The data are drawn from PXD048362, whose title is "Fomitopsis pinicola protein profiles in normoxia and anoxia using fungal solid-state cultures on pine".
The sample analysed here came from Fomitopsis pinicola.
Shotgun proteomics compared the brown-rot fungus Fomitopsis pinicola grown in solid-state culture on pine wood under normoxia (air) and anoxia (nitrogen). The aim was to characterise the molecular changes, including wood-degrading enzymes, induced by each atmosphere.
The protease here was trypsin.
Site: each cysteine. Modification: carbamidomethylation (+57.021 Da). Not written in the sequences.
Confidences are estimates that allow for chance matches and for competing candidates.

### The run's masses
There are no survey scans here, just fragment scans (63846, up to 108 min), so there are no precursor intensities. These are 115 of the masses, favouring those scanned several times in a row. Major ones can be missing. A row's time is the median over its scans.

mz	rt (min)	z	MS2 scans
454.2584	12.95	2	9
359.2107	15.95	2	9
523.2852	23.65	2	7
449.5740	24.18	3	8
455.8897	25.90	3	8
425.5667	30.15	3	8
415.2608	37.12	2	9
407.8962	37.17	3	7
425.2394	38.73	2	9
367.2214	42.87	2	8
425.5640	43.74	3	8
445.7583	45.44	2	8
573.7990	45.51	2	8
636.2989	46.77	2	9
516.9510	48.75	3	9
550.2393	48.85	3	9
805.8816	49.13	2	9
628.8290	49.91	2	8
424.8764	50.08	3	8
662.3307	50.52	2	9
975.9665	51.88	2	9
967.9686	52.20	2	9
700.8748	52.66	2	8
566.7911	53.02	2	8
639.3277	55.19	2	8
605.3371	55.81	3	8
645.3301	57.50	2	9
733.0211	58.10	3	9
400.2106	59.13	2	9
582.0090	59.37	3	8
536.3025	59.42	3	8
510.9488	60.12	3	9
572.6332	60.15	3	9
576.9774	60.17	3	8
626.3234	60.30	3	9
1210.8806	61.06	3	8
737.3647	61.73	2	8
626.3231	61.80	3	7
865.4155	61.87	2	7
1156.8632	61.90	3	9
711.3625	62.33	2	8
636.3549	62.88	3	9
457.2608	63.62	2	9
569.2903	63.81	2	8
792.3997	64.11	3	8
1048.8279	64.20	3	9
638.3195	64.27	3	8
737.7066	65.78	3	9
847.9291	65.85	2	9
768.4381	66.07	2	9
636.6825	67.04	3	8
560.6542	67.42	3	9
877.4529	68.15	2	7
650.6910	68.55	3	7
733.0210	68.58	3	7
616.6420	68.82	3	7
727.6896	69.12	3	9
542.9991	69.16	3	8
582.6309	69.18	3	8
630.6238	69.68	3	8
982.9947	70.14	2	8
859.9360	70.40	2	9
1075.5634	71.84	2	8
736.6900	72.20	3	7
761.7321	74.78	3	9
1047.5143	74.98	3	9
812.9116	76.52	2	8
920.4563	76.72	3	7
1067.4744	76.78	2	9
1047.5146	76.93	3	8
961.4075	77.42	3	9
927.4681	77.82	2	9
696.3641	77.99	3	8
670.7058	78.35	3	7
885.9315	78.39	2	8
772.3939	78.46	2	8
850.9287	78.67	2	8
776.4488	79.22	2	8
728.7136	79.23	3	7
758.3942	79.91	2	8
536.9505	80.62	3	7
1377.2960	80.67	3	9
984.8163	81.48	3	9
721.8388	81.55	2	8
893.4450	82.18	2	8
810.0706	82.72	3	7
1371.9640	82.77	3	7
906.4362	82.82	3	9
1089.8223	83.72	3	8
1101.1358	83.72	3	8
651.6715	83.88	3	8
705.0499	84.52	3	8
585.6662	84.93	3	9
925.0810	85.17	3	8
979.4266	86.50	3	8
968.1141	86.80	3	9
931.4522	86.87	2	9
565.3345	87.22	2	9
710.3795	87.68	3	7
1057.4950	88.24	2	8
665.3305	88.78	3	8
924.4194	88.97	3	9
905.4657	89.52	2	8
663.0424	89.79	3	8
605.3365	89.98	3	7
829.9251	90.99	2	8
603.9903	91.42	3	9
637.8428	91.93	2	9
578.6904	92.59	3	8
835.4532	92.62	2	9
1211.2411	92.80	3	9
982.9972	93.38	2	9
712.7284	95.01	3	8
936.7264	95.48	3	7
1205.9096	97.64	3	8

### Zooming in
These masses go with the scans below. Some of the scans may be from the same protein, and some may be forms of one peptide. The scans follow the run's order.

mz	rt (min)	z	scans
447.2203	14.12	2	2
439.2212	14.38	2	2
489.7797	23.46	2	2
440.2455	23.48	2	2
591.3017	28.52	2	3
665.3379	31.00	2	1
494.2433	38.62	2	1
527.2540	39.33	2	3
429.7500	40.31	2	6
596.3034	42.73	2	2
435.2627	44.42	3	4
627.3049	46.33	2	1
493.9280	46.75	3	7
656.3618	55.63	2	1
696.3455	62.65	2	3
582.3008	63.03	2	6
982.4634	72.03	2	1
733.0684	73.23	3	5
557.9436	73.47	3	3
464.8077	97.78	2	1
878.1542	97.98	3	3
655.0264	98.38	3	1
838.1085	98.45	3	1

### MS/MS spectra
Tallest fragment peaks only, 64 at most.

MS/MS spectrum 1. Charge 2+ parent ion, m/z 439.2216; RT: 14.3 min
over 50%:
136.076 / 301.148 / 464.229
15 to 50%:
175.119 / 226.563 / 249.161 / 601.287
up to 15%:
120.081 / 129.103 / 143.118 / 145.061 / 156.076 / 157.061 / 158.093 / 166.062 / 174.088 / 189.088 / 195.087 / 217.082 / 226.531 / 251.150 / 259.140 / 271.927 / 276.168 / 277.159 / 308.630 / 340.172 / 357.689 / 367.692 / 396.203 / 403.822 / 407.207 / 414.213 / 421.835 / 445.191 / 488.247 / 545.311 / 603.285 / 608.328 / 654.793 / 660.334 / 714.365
Candidate sequences:
1. YLHGMTR | 99%
From: Pyruvate decarboxylase (FOMPIDRAFT_1025354, S8DTF3, Fomitopsis schrenkii)
Fragment matches:
136.076,immonium Y
158.093,y1-NH3
175.119,y1
195.087,int. HG
249.161,a2
251.150,int. LH
276.168,y2
301.148,y5²⁺
357.689,y6²⁺
396.203,b3-H2O
407.207,y3
414.213,b3
464.229,y4
601.287,y5
714.365,y6

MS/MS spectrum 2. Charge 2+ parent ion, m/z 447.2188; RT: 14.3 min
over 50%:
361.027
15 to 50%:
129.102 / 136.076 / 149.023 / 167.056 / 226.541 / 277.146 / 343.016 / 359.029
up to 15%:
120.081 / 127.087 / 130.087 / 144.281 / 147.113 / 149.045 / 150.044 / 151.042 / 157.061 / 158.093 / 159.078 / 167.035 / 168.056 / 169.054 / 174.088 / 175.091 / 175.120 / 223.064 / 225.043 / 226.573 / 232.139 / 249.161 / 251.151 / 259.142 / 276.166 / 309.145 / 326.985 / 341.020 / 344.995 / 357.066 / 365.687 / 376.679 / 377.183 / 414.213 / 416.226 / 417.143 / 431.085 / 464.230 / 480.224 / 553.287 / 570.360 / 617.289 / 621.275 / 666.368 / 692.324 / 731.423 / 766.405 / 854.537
Against scan 1, the neutral mass is about 15.99 Da heavier. Recurring here: that scan's b3, y1 and y2. Shifted by that mass, divided by the ion's charge: scan 1's y4 to 480.224, y5 to 617.289, y5²⁺ to 309.145, y6²⁺ to 365.687.
Candidate sequences:
1. YLHGM(ox)TR | 98%
From: Pyruvate decarboxylase (FOMPIDRAFT_1025354, S8DTF3, Fomitopsis schrenkii)
Fragment matches:
136.076,immonium Y
158.093,y1-NH3
175.120,y1
249.161,a2
259.142,b2-H2O
276.166,y2
277.146,y5-CH4SO²⁺
309.145,y5²⁺
365.687,y6²⁺
414.213,b3
416.226,y4-CH4SO
480.224,y4
553.287,y5-CH4SO
617.289,y5
666.368,y6-CH4SO

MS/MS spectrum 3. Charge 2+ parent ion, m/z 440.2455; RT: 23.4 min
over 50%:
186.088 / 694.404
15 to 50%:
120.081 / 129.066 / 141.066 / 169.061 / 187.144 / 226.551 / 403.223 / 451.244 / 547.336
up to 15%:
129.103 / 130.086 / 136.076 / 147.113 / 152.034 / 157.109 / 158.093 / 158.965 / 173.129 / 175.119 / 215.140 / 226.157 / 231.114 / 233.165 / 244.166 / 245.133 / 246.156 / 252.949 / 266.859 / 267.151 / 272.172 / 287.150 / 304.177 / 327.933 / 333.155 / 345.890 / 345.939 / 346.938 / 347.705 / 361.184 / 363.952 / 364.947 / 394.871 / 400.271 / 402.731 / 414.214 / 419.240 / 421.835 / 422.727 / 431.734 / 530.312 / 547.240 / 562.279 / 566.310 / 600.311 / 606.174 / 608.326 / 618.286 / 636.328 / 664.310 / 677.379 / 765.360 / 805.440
Candidate sequences:
1. GQFFRPK | 98%
From: Pyruvate decarboxylase (FOMPIDRAFT_1025354, S8DTF3, Fomitopsis schrenkii)
Fragment matches:
120.081,immonium F
129.103,y1-H2O
130.086,y1-NH3
147.113,y1
158.093,a2
169.061,b2-NH3
186.088,b2
226.157,y2-H2O
244.166,y2
304.177,int. FR
333.155,b3
347.705,y5²⁺
400.271,y3
403.223,y6-NH3²⁺
431.734,p-NH3²⁺
451.244,int. FFR
530.312,y4-NH3
547.336,y4
636.328,b5
677.379,y5-NH3
694.404,y5
805.440,y6-NH3

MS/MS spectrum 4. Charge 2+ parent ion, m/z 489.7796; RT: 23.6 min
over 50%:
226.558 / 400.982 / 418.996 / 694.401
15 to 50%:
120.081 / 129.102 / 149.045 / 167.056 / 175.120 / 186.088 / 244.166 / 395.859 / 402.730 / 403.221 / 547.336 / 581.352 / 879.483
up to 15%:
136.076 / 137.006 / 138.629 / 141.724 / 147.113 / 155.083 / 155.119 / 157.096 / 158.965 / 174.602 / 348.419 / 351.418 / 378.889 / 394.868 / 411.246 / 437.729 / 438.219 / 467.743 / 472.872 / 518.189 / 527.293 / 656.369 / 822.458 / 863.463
Against scan 3, this peptide measures about 99.07 Da heavier. The peaks in common include scan 3's y1, y2, y4 and y5.
Candidate sequences:
1. VGQFFRPK | 99%
From: Pyruvate decarboxylase (FOMPIDRAFT_1025354, S8DTF3, Fomitopsis schrenkii)
Fragment matches:
120.081,immonium F
129.102,a2
147.113,y1
157.096,b2
244.166,y2
403.221,y6-NH3²⁺
547.336,y4
694.401,y5
822.458,y6
879.483,y7

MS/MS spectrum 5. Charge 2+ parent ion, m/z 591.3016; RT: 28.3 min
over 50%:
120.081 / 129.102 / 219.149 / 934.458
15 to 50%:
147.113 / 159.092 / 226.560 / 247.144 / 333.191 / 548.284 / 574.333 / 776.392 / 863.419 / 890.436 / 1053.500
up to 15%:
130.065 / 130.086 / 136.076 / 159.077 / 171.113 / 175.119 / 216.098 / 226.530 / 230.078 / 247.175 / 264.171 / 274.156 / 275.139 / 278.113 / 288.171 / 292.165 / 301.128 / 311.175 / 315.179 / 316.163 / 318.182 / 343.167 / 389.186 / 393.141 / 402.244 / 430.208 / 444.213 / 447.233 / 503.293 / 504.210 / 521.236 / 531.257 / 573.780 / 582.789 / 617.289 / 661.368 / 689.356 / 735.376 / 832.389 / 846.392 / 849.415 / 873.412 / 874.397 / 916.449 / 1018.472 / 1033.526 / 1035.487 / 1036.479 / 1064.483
Candidate sequences:
1. KYNDITNWK | 99%
From: Pyruvate decarboxylase (FOMPIDRAFT_1025354, S8DTF3, Fomitopsis schrenkii)
Fragment matches:
129.102,y1-H2O
130.086,y1-NH3
136.076,immonium Y
147.113,y1
159.092,immonium W
264.171,a2
274.156,b2-H2O
275.139,b2-NH3
292.165,b2
315.179,y2-H2O
316.163,y2-NH3
333.191,y2
389.186,b3-NH3
393.141,int. YND
430.208,y3-NH3
447.233,y3
504.210,b4-NH3
521.236,b4
531.257,y4-NH3
548.284,y4
582.789,p-NH3²⁺
617.289,b5-NH3
661.368,y5
735.376,b6
776.392,y6
832.389,b7-NH3
849.415,b7
873.412,y7-NH3
890.436,y7
1018.472,b8-NH3
1035.487,b8
1036.479,y8-NH3
1053.500,y8
Likely interfering peptide: FVASSDATNIR, 2+, precursor 590.80. Ions: y1 175.119, b2 247.144, b3 318.182, y3 402.244, y4 503.293, y5 574.333, y6 689.356, y8 863.419, y9 934.458, y10 1033.526

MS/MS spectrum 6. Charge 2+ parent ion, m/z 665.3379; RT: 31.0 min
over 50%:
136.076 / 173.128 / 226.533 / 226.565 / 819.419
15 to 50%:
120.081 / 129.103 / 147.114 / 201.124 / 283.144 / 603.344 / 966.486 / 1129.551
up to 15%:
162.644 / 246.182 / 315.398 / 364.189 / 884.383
Candidate sequences:
1. SLYFTDGGKDVK | 99%
From: amidase (FOMPIDRAFT_130741, S8EQX9, Fomitopsis schrenkii)
Fragment matches:
120.081,immonium F
129.103,y1-H2O
136.076,immonium Y
147.114,y1
173.128,a2
201.124,b2
246.182,y2
364.189,b3
603.344,y6
819.419,y8
966.486,y9
1129.551,y10

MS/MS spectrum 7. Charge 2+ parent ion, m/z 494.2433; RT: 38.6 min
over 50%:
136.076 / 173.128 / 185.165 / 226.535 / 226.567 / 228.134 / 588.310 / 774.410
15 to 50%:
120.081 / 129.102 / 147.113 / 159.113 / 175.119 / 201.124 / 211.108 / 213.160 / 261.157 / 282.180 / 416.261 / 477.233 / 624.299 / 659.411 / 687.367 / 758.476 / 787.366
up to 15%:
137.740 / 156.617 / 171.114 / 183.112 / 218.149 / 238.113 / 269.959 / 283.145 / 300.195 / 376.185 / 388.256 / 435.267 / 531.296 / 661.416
Relative to scan 6, the neutral mass is about 342.19 Da lighter. The peaks in common include scan 6's b2 and y1. Shifted by that mass: scan 6's y6 to 261.157 (y3 here), y8 to 477.233 (y5 here), y9 to 624.299 (y6 here), y10 to 787.366 (y7 here).
Candidate sequences:
1. SLYFTDGGK | 99%
From: amidase (FOMPIDRAFT_130741, S8EQX9, Fomitopsis schrenkii)
Fragment matches:
120.081,immonium F
129.102,y1-H2O
136.076,immonium Y
147.113,y1
173.128,a2
183.112,b2-H2O
201.124,b2
261.157,y3
376.185,y4
477.233,y5
624.299,y6
787.366,y7
Likely interfering peptide: VLSVGDGIAR, 2+, precursor 493.78. Ions: y1 175.119, b2 213.160, b3 300.195, y4 416.261, y6 588.310, y8 774.410

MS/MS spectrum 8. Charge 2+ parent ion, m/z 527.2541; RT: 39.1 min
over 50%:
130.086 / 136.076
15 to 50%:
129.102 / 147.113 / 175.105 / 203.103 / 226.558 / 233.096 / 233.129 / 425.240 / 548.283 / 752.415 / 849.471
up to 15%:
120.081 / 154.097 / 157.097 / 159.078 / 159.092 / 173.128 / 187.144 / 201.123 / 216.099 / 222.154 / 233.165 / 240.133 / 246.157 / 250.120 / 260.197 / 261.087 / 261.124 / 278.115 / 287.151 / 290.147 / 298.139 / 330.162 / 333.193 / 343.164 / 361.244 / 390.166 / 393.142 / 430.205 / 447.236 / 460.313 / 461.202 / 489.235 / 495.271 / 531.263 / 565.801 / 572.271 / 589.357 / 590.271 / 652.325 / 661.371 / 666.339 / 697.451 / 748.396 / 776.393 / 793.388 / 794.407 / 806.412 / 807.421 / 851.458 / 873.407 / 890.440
Against scan 5, the neutral mass is about 128.10 Da lighter. Shared peaks include scan 5's y1, y2, y3, y4, y5, y6 and y7. Shifted by that mass: scan 5's b4 to 393.142 (b3 here).
Candidate sequences:
1. YNDITNWK | 99%
From: Pyruvate decarboxylase (FOMPIDRAFT_1025354, S8DTF3, Fomitopsis schrenkii)
Fragment matches:
129.102,y1-H2O
130.086,y1-NH3
136.076,immonium Y
147.113,y1
159.092,immonium W
250.120,a2
261.087,b2-NH3
278.115,b2
333.193,y2
343.164,int. NDI
393.142,b3
447.236,y3
531.263,y4-NH3
548.283,y4
661.371,y5
776.393,y6
873.407,y7-NH3
890.440,y7
Likely interfering peptide: TTPYEVTLK, 2+, precursor 526.29. Ions: b2 203.103, y2 260.197, y3 361.244, y4 460.313, y5 589.357, y7 849.471

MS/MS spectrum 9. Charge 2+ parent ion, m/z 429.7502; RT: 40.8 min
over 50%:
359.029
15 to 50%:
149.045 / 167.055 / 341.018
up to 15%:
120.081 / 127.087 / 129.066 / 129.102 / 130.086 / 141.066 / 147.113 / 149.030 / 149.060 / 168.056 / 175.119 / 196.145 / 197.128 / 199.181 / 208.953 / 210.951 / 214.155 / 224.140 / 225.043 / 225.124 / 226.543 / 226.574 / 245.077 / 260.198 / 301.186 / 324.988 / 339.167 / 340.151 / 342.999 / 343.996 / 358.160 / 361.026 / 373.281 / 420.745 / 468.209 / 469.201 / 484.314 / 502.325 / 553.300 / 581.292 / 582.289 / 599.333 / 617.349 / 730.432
Candidate sequences:
1. QLDEILK | 99%
From: amidase (FOMPIDRAFT_130741, S8EQX9, Fomitopsis schrenkii)
Fragment matches:
129.102,y1-H2O
130.086,y1-NH3
147.113,y1
214.155,a2
224.140,b2-H2O
225.124,b2-NH3
260.198,y2
339.167,b3-H2O
340.151,b3-NH3
358.160,int. LDE
373.281,y3
420.745,p-H2O²⁺
468.209,b4-H2O
469.201,b4-NH3
484.314,y4-H2O
502.325,y4
581.292,b5-H2O
599.333,y5-H2O
617.349,y5
730.432,y6

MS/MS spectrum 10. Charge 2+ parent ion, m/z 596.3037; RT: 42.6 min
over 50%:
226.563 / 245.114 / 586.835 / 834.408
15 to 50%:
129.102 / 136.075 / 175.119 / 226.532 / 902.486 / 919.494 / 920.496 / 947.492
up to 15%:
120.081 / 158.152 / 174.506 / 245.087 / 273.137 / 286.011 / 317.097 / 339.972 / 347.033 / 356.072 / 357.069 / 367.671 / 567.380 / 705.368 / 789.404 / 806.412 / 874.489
Candidate sequences:
1. TNRYVAELPE | 90%
From: Pyruvate decarboxylase (FOMPIDRAFT_1025354, S8DTF3, Fomitopsis schrenkii)
Fragment matches:
136.075,immonium Y
245.114,y2
705.368,b6
806.412,a7
834.408,b7
919.494,a8
947.492,b8

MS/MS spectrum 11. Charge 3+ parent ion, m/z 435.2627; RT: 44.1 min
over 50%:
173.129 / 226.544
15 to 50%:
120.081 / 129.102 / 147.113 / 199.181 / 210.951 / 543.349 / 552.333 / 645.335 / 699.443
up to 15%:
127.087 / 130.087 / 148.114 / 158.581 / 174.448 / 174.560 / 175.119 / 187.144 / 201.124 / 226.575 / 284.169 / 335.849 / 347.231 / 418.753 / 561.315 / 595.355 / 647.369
Candidate sequences:
1. TVGPLHGVPVSIK | 99%
From: amidase (FOMPIDRAFT_130741, S8EQX9, Fomitopsis schrenkii)
Fragment matches:
129.102,y1-H2O
130.087,y1-NH3
147.113,y1
148.114,y1 M+1
173.129,a2
201.124,b2
347.231,y3
418.753,y8²⁺
543.349,y5
552.333,y11²⁺
699.443,y7

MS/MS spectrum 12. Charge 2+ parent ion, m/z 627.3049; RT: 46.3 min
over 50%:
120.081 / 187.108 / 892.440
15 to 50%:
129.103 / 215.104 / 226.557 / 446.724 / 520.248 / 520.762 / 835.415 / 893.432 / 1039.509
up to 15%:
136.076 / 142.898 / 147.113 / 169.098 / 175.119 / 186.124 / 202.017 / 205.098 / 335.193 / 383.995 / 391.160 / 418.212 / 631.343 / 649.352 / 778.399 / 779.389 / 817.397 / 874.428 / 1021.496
Candidate sequences:
1. DVFGGEEGKTSK | 99%
From: Pyruvate decarboxylase (FOMPIDRAFT_1025354, S8DTF3, Fomitopsis schrenkii)
Fragment matches:
120.081,immonium F
129.103,y1-H2O
147.113,y1
186.124,int. GK
187.108,a2
205.098,int. FG
215.104,b2
335.193,y3
391.160,int. FGGE
418.212,y8²⁺
446.724,y9²⁺
631.343,y6-H2O
649.352,y6
778.399,y7
817.397,y8-H2O
835.415,y8
874.428,y9-H2O
892.440,y9
1021.496,y10-H2O
1039.509,y10

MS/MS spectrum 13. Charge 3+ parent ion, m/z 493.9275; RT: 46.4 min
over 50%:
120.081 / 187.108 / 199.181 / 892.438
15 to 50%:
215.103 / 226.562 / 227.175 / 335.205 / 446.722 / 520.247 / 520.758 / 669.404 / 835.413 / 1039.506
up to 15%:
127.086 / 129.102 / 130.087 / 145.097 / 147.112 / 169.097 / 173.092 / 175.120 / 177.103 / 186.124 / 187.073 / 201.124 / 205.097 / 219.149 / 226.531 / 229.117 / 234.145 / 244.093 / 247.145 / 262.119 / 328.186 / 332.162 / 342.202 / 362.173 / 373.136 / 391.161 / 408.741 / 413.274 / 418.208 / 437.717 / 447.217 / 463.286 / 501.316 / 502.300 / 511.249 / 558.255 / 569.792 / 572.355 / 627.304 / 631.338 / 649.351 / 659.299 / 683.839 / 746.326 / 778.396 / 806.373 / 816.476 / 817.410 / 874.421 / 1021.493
Against scan 12, the neutral mass is about 226.17 Da heavier. Recurring here: that scan's y1, y6, y7, y8, y8²⁺, y9, y9²⁺ and y10.
Candidate sequences:
1. LLDVFGGEEGKTSK | 99%
From: Pyruvate decarboxylase (FOMPIDRAFT_1025354, S8DTF3, Fomitopsis schrenkii)
Fragment matches:
120.081,immonium F
129.102,y1-H2O
130.087,y1-NH3
147.112,y1
177.103,int. FG-CO
186.124,int. GK
187.073,int. GE
187.108,int. DV-CO
199.181,a2
201.124,int. LD-CO
205.097,int. FG
215.103,int. DV
219.149,int. VF-CO
227.175,b2
229.117,int. LD
234.145,y2
244.093,int. GGE
247.145,int. VF
262.119,int. FGG
328.186,int. LDV
342.202,b3
362.173,int. DVF
373.136,int. GGEE
391.161,int. FGGE
418.208,y8²⁺
437.717,y9-H2O²⁺
446.722,y9²⁺
463.286,y4
502.300,y5-H2O
511.249,y10-H2O²⁺
520.247,y10²⁺
569.792,y11²⁺
627.304,y12²⁺
631.338,y6-H2O
649.351,y6
683.839,y13²⁺
778.396,y7
817.410,y8-H2O
835.413,y8
874.421,y9-H2O
892.438,y9
1021.493,y10-H2O
1039.506,y10
Likely interfering peptide: TAFPAGGVLR, 2+, precursor 494.78. Ions: b2 173.092, y1 175.120, y5 501.316, y6 572.355, y7 669.404, y8 816.476

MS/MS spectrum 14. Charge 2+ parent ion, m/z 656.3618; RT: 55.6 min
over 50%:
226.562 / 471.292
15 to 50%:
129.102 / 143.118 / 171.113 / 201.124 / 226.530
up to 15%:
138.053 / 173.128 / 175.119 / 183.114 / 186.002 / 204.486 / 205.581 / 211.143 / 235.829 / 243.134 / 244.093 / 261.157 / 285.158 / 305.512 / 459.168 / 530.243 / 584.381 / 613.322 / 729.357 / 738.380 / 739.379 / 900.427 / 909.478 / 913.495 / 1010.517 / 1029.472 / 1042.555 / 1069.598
Candidate sequences:
1. VAVEDDVIPLNK | 99%
From: Cytochrome P450 (FOMPIDRAFT_1163803, S8E8C6, Fomitopsis schrenkii)
Fragment matches:
129.102,y1-H2O
143.118,a2
171.113,b2
261.157,y2
471.292,y4
584.381,y5
913.495,y8
1042.555,y9

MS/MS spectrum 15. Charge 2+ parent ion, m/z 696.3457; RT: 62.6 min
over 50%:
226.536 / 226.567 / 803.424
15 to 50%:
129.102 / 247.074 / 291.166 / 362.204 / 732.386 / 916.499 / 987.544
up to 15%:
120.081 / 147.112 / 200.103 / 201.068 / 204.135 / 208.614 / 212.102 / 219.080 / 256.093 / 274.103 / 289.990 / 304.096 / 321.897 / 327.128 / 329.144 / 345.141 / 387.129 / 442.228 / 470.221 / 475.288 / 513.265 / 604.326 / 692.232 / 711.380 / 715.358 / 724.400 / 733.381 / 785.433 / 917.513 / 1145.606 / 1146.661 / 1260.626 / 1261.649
Candidate sequences:
1. MDGTALAQEIASGK | 99%
From: amidase (FOMPIDRAFT_130741, S8EQX9, Fomitopsis schrenkii)
Fragment matches:
129.102,y1-H2O
147.112,y1
200.103,int. AQ
204.135,y2
219.080,a2
247.074,b2
256.093,int. DGT-H2O
274.103,int. DGT
291.166,y3
304.096,b3
329.144,int. AQE
345.141,int. DGTA
362.204,y4
387.129,b4-H2O
442.228,int. LAQE
475.288,y5
604.326,y6
715.358,y7-NH3
732.386,y7
803.424,y8
916.499,y9
987.544,y10
1145.606,y12
1260.626,y13

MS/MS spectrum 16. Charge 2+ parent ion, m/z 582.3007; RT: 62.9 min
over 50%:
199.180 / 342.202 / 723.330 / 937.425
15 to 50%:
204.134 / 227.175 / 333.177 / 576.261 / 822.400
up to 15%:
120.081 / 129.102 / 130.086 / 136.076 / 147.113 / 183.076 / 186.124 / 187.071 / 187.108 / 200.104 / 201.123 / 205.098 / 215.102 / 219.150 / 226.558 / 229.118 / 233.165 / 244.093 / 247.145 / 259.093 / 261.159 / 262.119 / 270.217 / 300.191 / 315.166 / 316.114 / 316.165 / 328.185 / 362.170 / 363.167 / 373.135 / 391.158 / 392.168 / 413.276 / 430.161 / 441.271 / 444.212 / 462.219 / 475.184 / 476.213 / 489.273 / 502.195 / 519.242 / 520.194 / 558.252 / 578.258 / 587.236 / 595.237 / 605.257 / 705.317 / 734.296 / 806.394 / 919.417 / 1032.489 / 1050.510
Compared with scan 13, this peptide measures about 316.17 Da lighter. Recurring here: scan 13's b2, b3 and y1. Shifted by that mass: that scan's y6 to 333.177 (y3 here), y7 to 462.219 (y4 here), y8 to 519.242 (y5 here), y9 to 576.261 (y6 here), y10 to 723.330 (y7 here).
Candidate sequences:
1. LLDVFGGEEGK | 99%
From: Pyruvate decarboxylase (FOMPIDRAFT_1025354, S8DTF3, Fomitopsis schrenkii)
Fragment matches:
120.081,immonium F
129.102,y1-H2O
130.086,y1-NH3
147.113,y1
186.124,y2-H2O
187.071,int. GE
187.108,y2-NH3
199.180,a2
201.123,int. LD-CO
204.134,y2
205.098,int. FG
215.102,int. DV
219.150,int. VF-CO
227.175,b2
229.118,int. LD
244.093,int. GGE
247.145,int. VF
259.093,int. EE
262.119,int. FGG
315.166,y3-H2O
316.114,int. GEE
328.185,int. LDV
333.177,y3
342.202,b3
362.170,y7²⁺
373.135,int. GGEE
391.158,int. FGGE
413.276,a4
441.271,b4
444.212,y4-H2O
462.219,y4
519.242,y5
558.252,y6-H2O
576.261,y6
705.317,y7-H2O
723.330,y7
822.400,y8
919.417,y9-H2O
937.425,y9
1050.510,y10

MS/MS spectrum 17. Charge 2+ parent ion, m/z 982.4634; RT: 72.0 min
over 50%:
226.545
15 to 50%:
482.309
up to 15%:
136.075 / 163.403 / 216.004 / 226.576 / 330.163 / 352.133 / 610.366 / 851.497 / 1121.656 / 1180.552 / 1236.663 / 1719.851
Candidate sequences:
1. MGYMMNDGNVQLQPPLR | 90%
From: amidase (FOMPIDRAFT_130741, S8EQX9, Fomitopsis schrenkii)
Fragment matches:
136.075,immonium Y
352.133,b3
482.309,y4
610.366,y5
851.497,y7
1121.656,y10
1236.663,y11

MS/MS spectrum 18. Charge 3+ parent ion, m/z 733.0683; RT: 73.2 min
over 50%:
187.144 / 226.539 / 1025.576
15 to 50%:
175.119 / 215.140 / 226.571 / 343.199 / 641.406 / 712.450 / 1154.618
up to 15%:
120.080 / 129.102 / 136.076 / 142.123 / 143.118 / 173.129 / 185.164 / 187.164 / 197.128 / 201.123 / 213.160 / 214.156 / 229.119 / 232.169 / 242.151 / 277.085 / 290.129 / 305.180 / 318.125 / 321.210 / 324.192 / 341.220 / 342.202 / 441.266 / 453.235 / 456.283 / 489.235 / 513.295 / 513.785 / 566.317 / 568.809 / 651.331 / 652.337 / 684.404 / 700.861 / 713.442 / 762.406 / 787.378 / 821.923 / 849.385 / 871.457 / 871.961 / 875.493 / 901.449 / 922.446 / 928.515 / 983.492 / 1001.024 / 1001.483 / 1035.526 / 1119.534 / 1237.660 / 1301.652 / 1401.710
Candidate sequences:
1. TIQLVELVM(ox)EPTDAPGALKR | 99%
From: Pyruvate decarboxylase (FOMPIDRAFT_1025354, S8DTF3, Fomitopsis schrenkii)
Fragment matches:
175.119,y1
185.164,int. LV-CO
187.144,a2
197.128,b2-H2O
201.123,int. VE-CO
213.160,int. LV
214.156,int. IQ-CO
215.140,b2
229.119,int. VE
242.151,int. IQ
277.085,int. M(ox)E
321.210,y6²⁺
324.192,int. LVE-H2O
341.220,int. QLV
342.202,int. LVE
343.199,b3
456.283,b4
489.235,int. ELVM(ox)
513.295,y10²⁺
568.809,y11-H2O²⁺
641.406,y6
651.331,y12²⁺
684.404,b6
700.861,y13²⁺
712.450,y7
821.923,y15²⁺
871.457,y16²⁺
871.961,y16²⁺ M+1
928.515,y9
1025.576,y10
1154.618,y11
1237.660,y12-CH4SO
1301.652,y12

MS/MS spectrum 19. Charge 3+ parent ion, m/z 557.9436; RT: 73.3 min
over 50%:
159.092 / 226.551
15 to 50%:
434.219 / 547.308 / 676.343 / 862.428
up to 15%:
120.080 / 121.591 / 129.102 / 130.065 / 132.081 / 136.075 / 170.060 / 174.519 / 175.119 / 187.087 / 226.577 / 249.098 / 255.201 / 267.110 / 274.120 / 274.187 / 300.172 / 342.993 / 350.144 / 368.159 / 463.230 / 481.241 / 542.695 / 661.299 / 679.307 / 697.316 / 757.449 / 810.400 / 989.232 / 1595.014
Candidate sequences:
1. EHTISELWELCVR | 99%
From: amidase (FOMPIDRAFT_130741, S8EQX9, Fomitopsis schrenkii)
Fragment matches:
159.092,immonium W
175.119,y1
249.098,b2-H2O
267.110,b2
274.120,int. LC
274.187,y2
300.172,int. LW
350.144,b3-H2O
368.159,b3
434.219,y3
463.230,b4-H2O
481.241,b4
547.308,y4
676.343,y5
679.307,b6-H2O
697.316,b6
810.400,b7
862.428,y6

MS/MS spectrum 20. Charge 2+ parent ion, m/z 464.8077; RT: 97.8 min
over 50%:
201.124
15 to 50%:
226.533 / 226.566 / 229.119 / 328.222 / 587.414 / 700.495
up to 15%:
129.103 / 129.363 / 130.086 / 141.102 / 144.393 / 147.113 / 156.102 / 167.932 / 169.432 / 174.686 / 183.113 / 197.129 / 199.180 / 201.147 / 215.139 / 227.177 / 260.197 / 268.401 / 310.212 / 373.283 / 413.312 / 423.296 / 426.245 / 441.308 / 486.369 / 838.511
Candidate sequences:
1. DLLTLLLK | 75%
2. DLLTLLIK | 25%
From: Cytochrome P450 (FOMPIDRAFT_1163803, S8E8C6, Fomitopsis schrenkii)
Fragment matches under the best match:
129.103,y1-H2O
130.086,y1-NH3
147.113,y1
197.129,int. LT-H2O
199.180,int. LL-CO
201.124,a2
215.139,int. LT
227.177,int. LL
229.119,b2
260.197,y2
310.212,int. LLT-H2O
328.222,int. LLT
373.283,y3
441.308,int. LLTL
486.369,y4
587.414,y5
700.495,y6

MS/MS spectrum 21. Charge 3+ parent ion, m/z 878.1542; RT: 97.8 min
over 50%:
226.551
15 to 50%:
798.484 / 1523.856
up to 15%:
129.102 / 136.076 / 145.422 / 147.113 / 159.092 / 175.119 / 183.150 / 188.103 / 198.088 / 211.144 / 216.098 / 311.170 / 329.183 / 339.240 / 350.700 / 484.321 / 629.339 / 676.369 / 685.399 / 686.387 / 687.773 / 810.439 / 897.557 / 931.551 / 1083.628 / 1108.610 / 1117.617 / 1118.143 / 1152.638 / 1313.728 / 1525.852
Candidate sequences:
1. NTLAANGEPLKPLTEWVLSNPLVR | 90%
From: amidase (FOMPIDRAFT_130741, S8EQX9, Fomitopsis schrenkii)
Fragment matches:
159.092,immonium W
175.119,y1
183.150,int. PL-CO
188.103,a2
198.088,b2-H2O
211.144,int. PL
216.098,b2
311.170,b3-H2O
329.183,b3
339.240,int. PLK
484.321,y4
685.399,y6
798.484,y7
897.557,y8
931.551,y16²⁺
1083.628,y9
1108.610,y20-NH3²⁺
1152.638,y21²⁺
1313.728,y11
1523.856,y13

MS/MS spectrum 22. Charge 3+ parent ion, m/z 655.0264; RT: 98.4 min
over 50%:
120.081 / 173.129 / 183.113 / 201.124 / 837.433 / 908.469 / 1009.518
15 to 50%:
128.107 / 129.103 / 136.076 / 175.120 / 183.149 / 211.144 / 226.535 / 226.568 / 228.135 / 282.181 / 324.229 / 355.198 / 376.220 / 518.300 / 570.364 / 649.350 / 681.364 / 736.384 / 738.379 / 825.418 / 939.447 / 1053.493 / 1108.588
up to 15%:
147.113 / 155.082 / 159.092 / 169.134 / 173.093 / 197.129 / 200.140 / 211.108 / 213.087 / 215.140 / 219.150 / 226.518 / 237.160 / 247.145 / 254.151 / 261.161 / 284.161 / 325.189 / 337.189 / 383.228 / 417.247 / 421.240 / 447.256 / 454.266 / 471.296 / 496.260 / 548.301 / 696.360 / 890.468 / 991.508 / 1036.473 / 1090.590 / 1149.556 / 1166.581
Candidate sequences:
1. LNPIIFVLNNSGYTIER | 99%
From: Pyruvate decarboxylase (FOMPIDRAFT_1025354, S8DTF3, Fomitopsis schrenkii)
Fragment matches:
120.081,immonium F
136.076,immonium Y
175.120,y1
200.140,a2
211.108,b2-NH3
228.135,b2
324.229,int. PII
325.189,b3
417.247,y3
421.240,b4-NH3
471.296,int. PIIF
518.300,y4
570.364,int. PIIFV
649.350,p-NH3³⁺
681.364,y5
738.379,y6
825.418,y7
939.447,y8
1036.473,y9-NH3
1053.493,y9
1149.556,y10-NH3
1166.581,y10

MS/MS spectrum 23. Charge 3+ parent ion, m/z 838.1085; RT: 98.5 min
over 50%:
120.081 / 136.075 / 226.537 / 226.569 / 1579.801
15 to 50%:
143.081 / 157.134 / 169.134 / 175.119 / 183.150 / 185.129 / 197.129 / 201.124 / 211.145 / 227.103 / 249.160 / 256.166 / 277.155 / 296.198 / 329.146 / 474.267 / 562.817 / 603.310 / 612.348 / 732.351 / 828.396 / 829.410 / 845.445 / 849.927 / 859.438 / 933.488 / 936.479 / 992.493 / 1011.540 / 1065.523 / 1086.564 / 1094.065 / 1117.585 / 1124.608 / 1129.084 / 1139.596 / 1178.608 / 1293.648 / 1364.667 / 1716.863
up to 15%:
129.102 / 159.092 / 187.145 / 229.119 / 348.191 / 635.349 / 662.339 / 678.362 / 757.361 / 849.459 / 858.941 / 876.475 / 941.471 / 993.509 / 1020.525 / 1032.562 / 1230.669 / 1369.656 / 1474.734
Candidate sequences:
1. AAIAEQLVHPLTEFFLEEGLER | 99%
From: amidase (FOMPIDRAFT_130741, S8EQX9, Fomitopsis schrenkii)
Fragment matches:
120.081,immonium F
143.081,b2
175.119,y1
256.166,b3
329.146,int. AEQ
474.267,y4
603.310,y5
732.351,y6
849.927,y14-H2O²⁺
858.941,y14²⁺
859.438,y14²⁺ M+1
1020.525,y17-NH3²⁺
1129.084,y19²⁺
1369.656,y11
1579.801,y13
1716.863,y14

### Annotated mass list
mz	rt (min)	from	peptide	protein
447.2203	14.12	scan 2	YLHGM(ox)TR	Pyruvate decarboxylase (S8DTF3)
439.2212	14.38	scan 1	YLHGMTR	Pyruvate decarboxylase (S8DTF3)
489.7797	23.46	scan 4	VGQFFRPK	Pyruvate decarboxylase (S8DTF3)
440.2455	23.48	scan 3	GQFFRPK	Pyruvate decarboxylase (S8DTF3)
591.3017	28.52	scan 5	KYNDITNWK	Pyruvate decarboxylase (S8DTF3)
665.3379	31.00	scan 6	SLYFTDGGKDVK	amidase (S8EQX9)
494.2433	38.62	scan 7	SLYFTDGGK	amidase (S8EQX9)
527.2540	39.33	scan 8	YNDITNWK	Pyruvate decarboxylase (S8DTF3)
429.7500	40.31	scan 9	QLDEILK	amidase (S8EQX9)
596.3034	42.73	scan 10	TNRYVAELPE	Pyruvate decarboxylase (S8DTF3)
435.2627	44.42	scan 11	TVGPLHGVPVSIK	amidase (S8EQX9)
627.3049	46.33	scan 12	DVFGGEEGKTSK	Pyruvate decarboxylase (S8DTF3)
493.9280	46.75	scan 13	LLDVFGGEEGKTSK	Pyruvate decarboxylase (S8DTF3)
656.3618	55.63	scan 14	VAVEDDVIPLNK	Cytochrome P450 (S8E8C6)
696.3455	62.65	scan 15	MDGTALAQEIASGK	amidase (S8EQX9)
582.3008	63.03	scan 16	LLDVFGGEEGK	Pyruvate decarboxylase (S8DTF3)
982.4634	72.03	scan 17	MGYMMNDGNVQLQPPLR	amidase (S8EQX9)
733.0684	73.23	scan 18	TIQLVELVM(ox)EPTDAPGALKR	Pyruvate decarboxylase (S8DTF3)
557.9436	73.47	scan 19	EHTISELWELCVR	amidase (S8EQX9)
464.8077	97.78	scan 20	DLLTLLLK (I or L uncertain)	Cytochrome P450 (S8E8C6)
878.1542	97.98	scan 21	NTLAANGEPLKPLTEWVLSNPLVR	amidase (S8EQX9)
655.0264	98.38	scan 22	LNPIIFVLNNSGYTIER	Pyruvate decarboxylase (S8DTF3)
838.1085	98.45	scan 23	AAIAEQLVHPLTEFFLEEGLER	amidase (S8EQX9)

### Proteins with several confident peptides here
- Scans 1, 2, 3, 4, 5, 8, 10, 12, 13, 16, 18 and 22: 11 peptides of Pyruvate decarboxylase (FOMPIDRAFT_1025354, S8DTF3, Fomitopsis schrenkii). These scans cover residues 393-400, 480-512, 516-529, 553-572 and 580-589 of its 589 residues.
- Scans 6, 7, 9, 11, 15, 17, 19, 21 and 23: 9 peptides of amidase (FOMPIDRAFT_130741, S8EQX9, Fomitopsis schrenkii). These scans cover residues 57-70, 84-105, 108-114, 119-131, 314-330 and 368-416 of its 539 residues.
- Scans 14 and 20: 2 peptides of Cytochrome P450 (FOMPIDRAFT_1163803, S8E8C6, Fomitopsis schrenkii). These scans cover residues 276-283 and 378-389 of its 529 residues.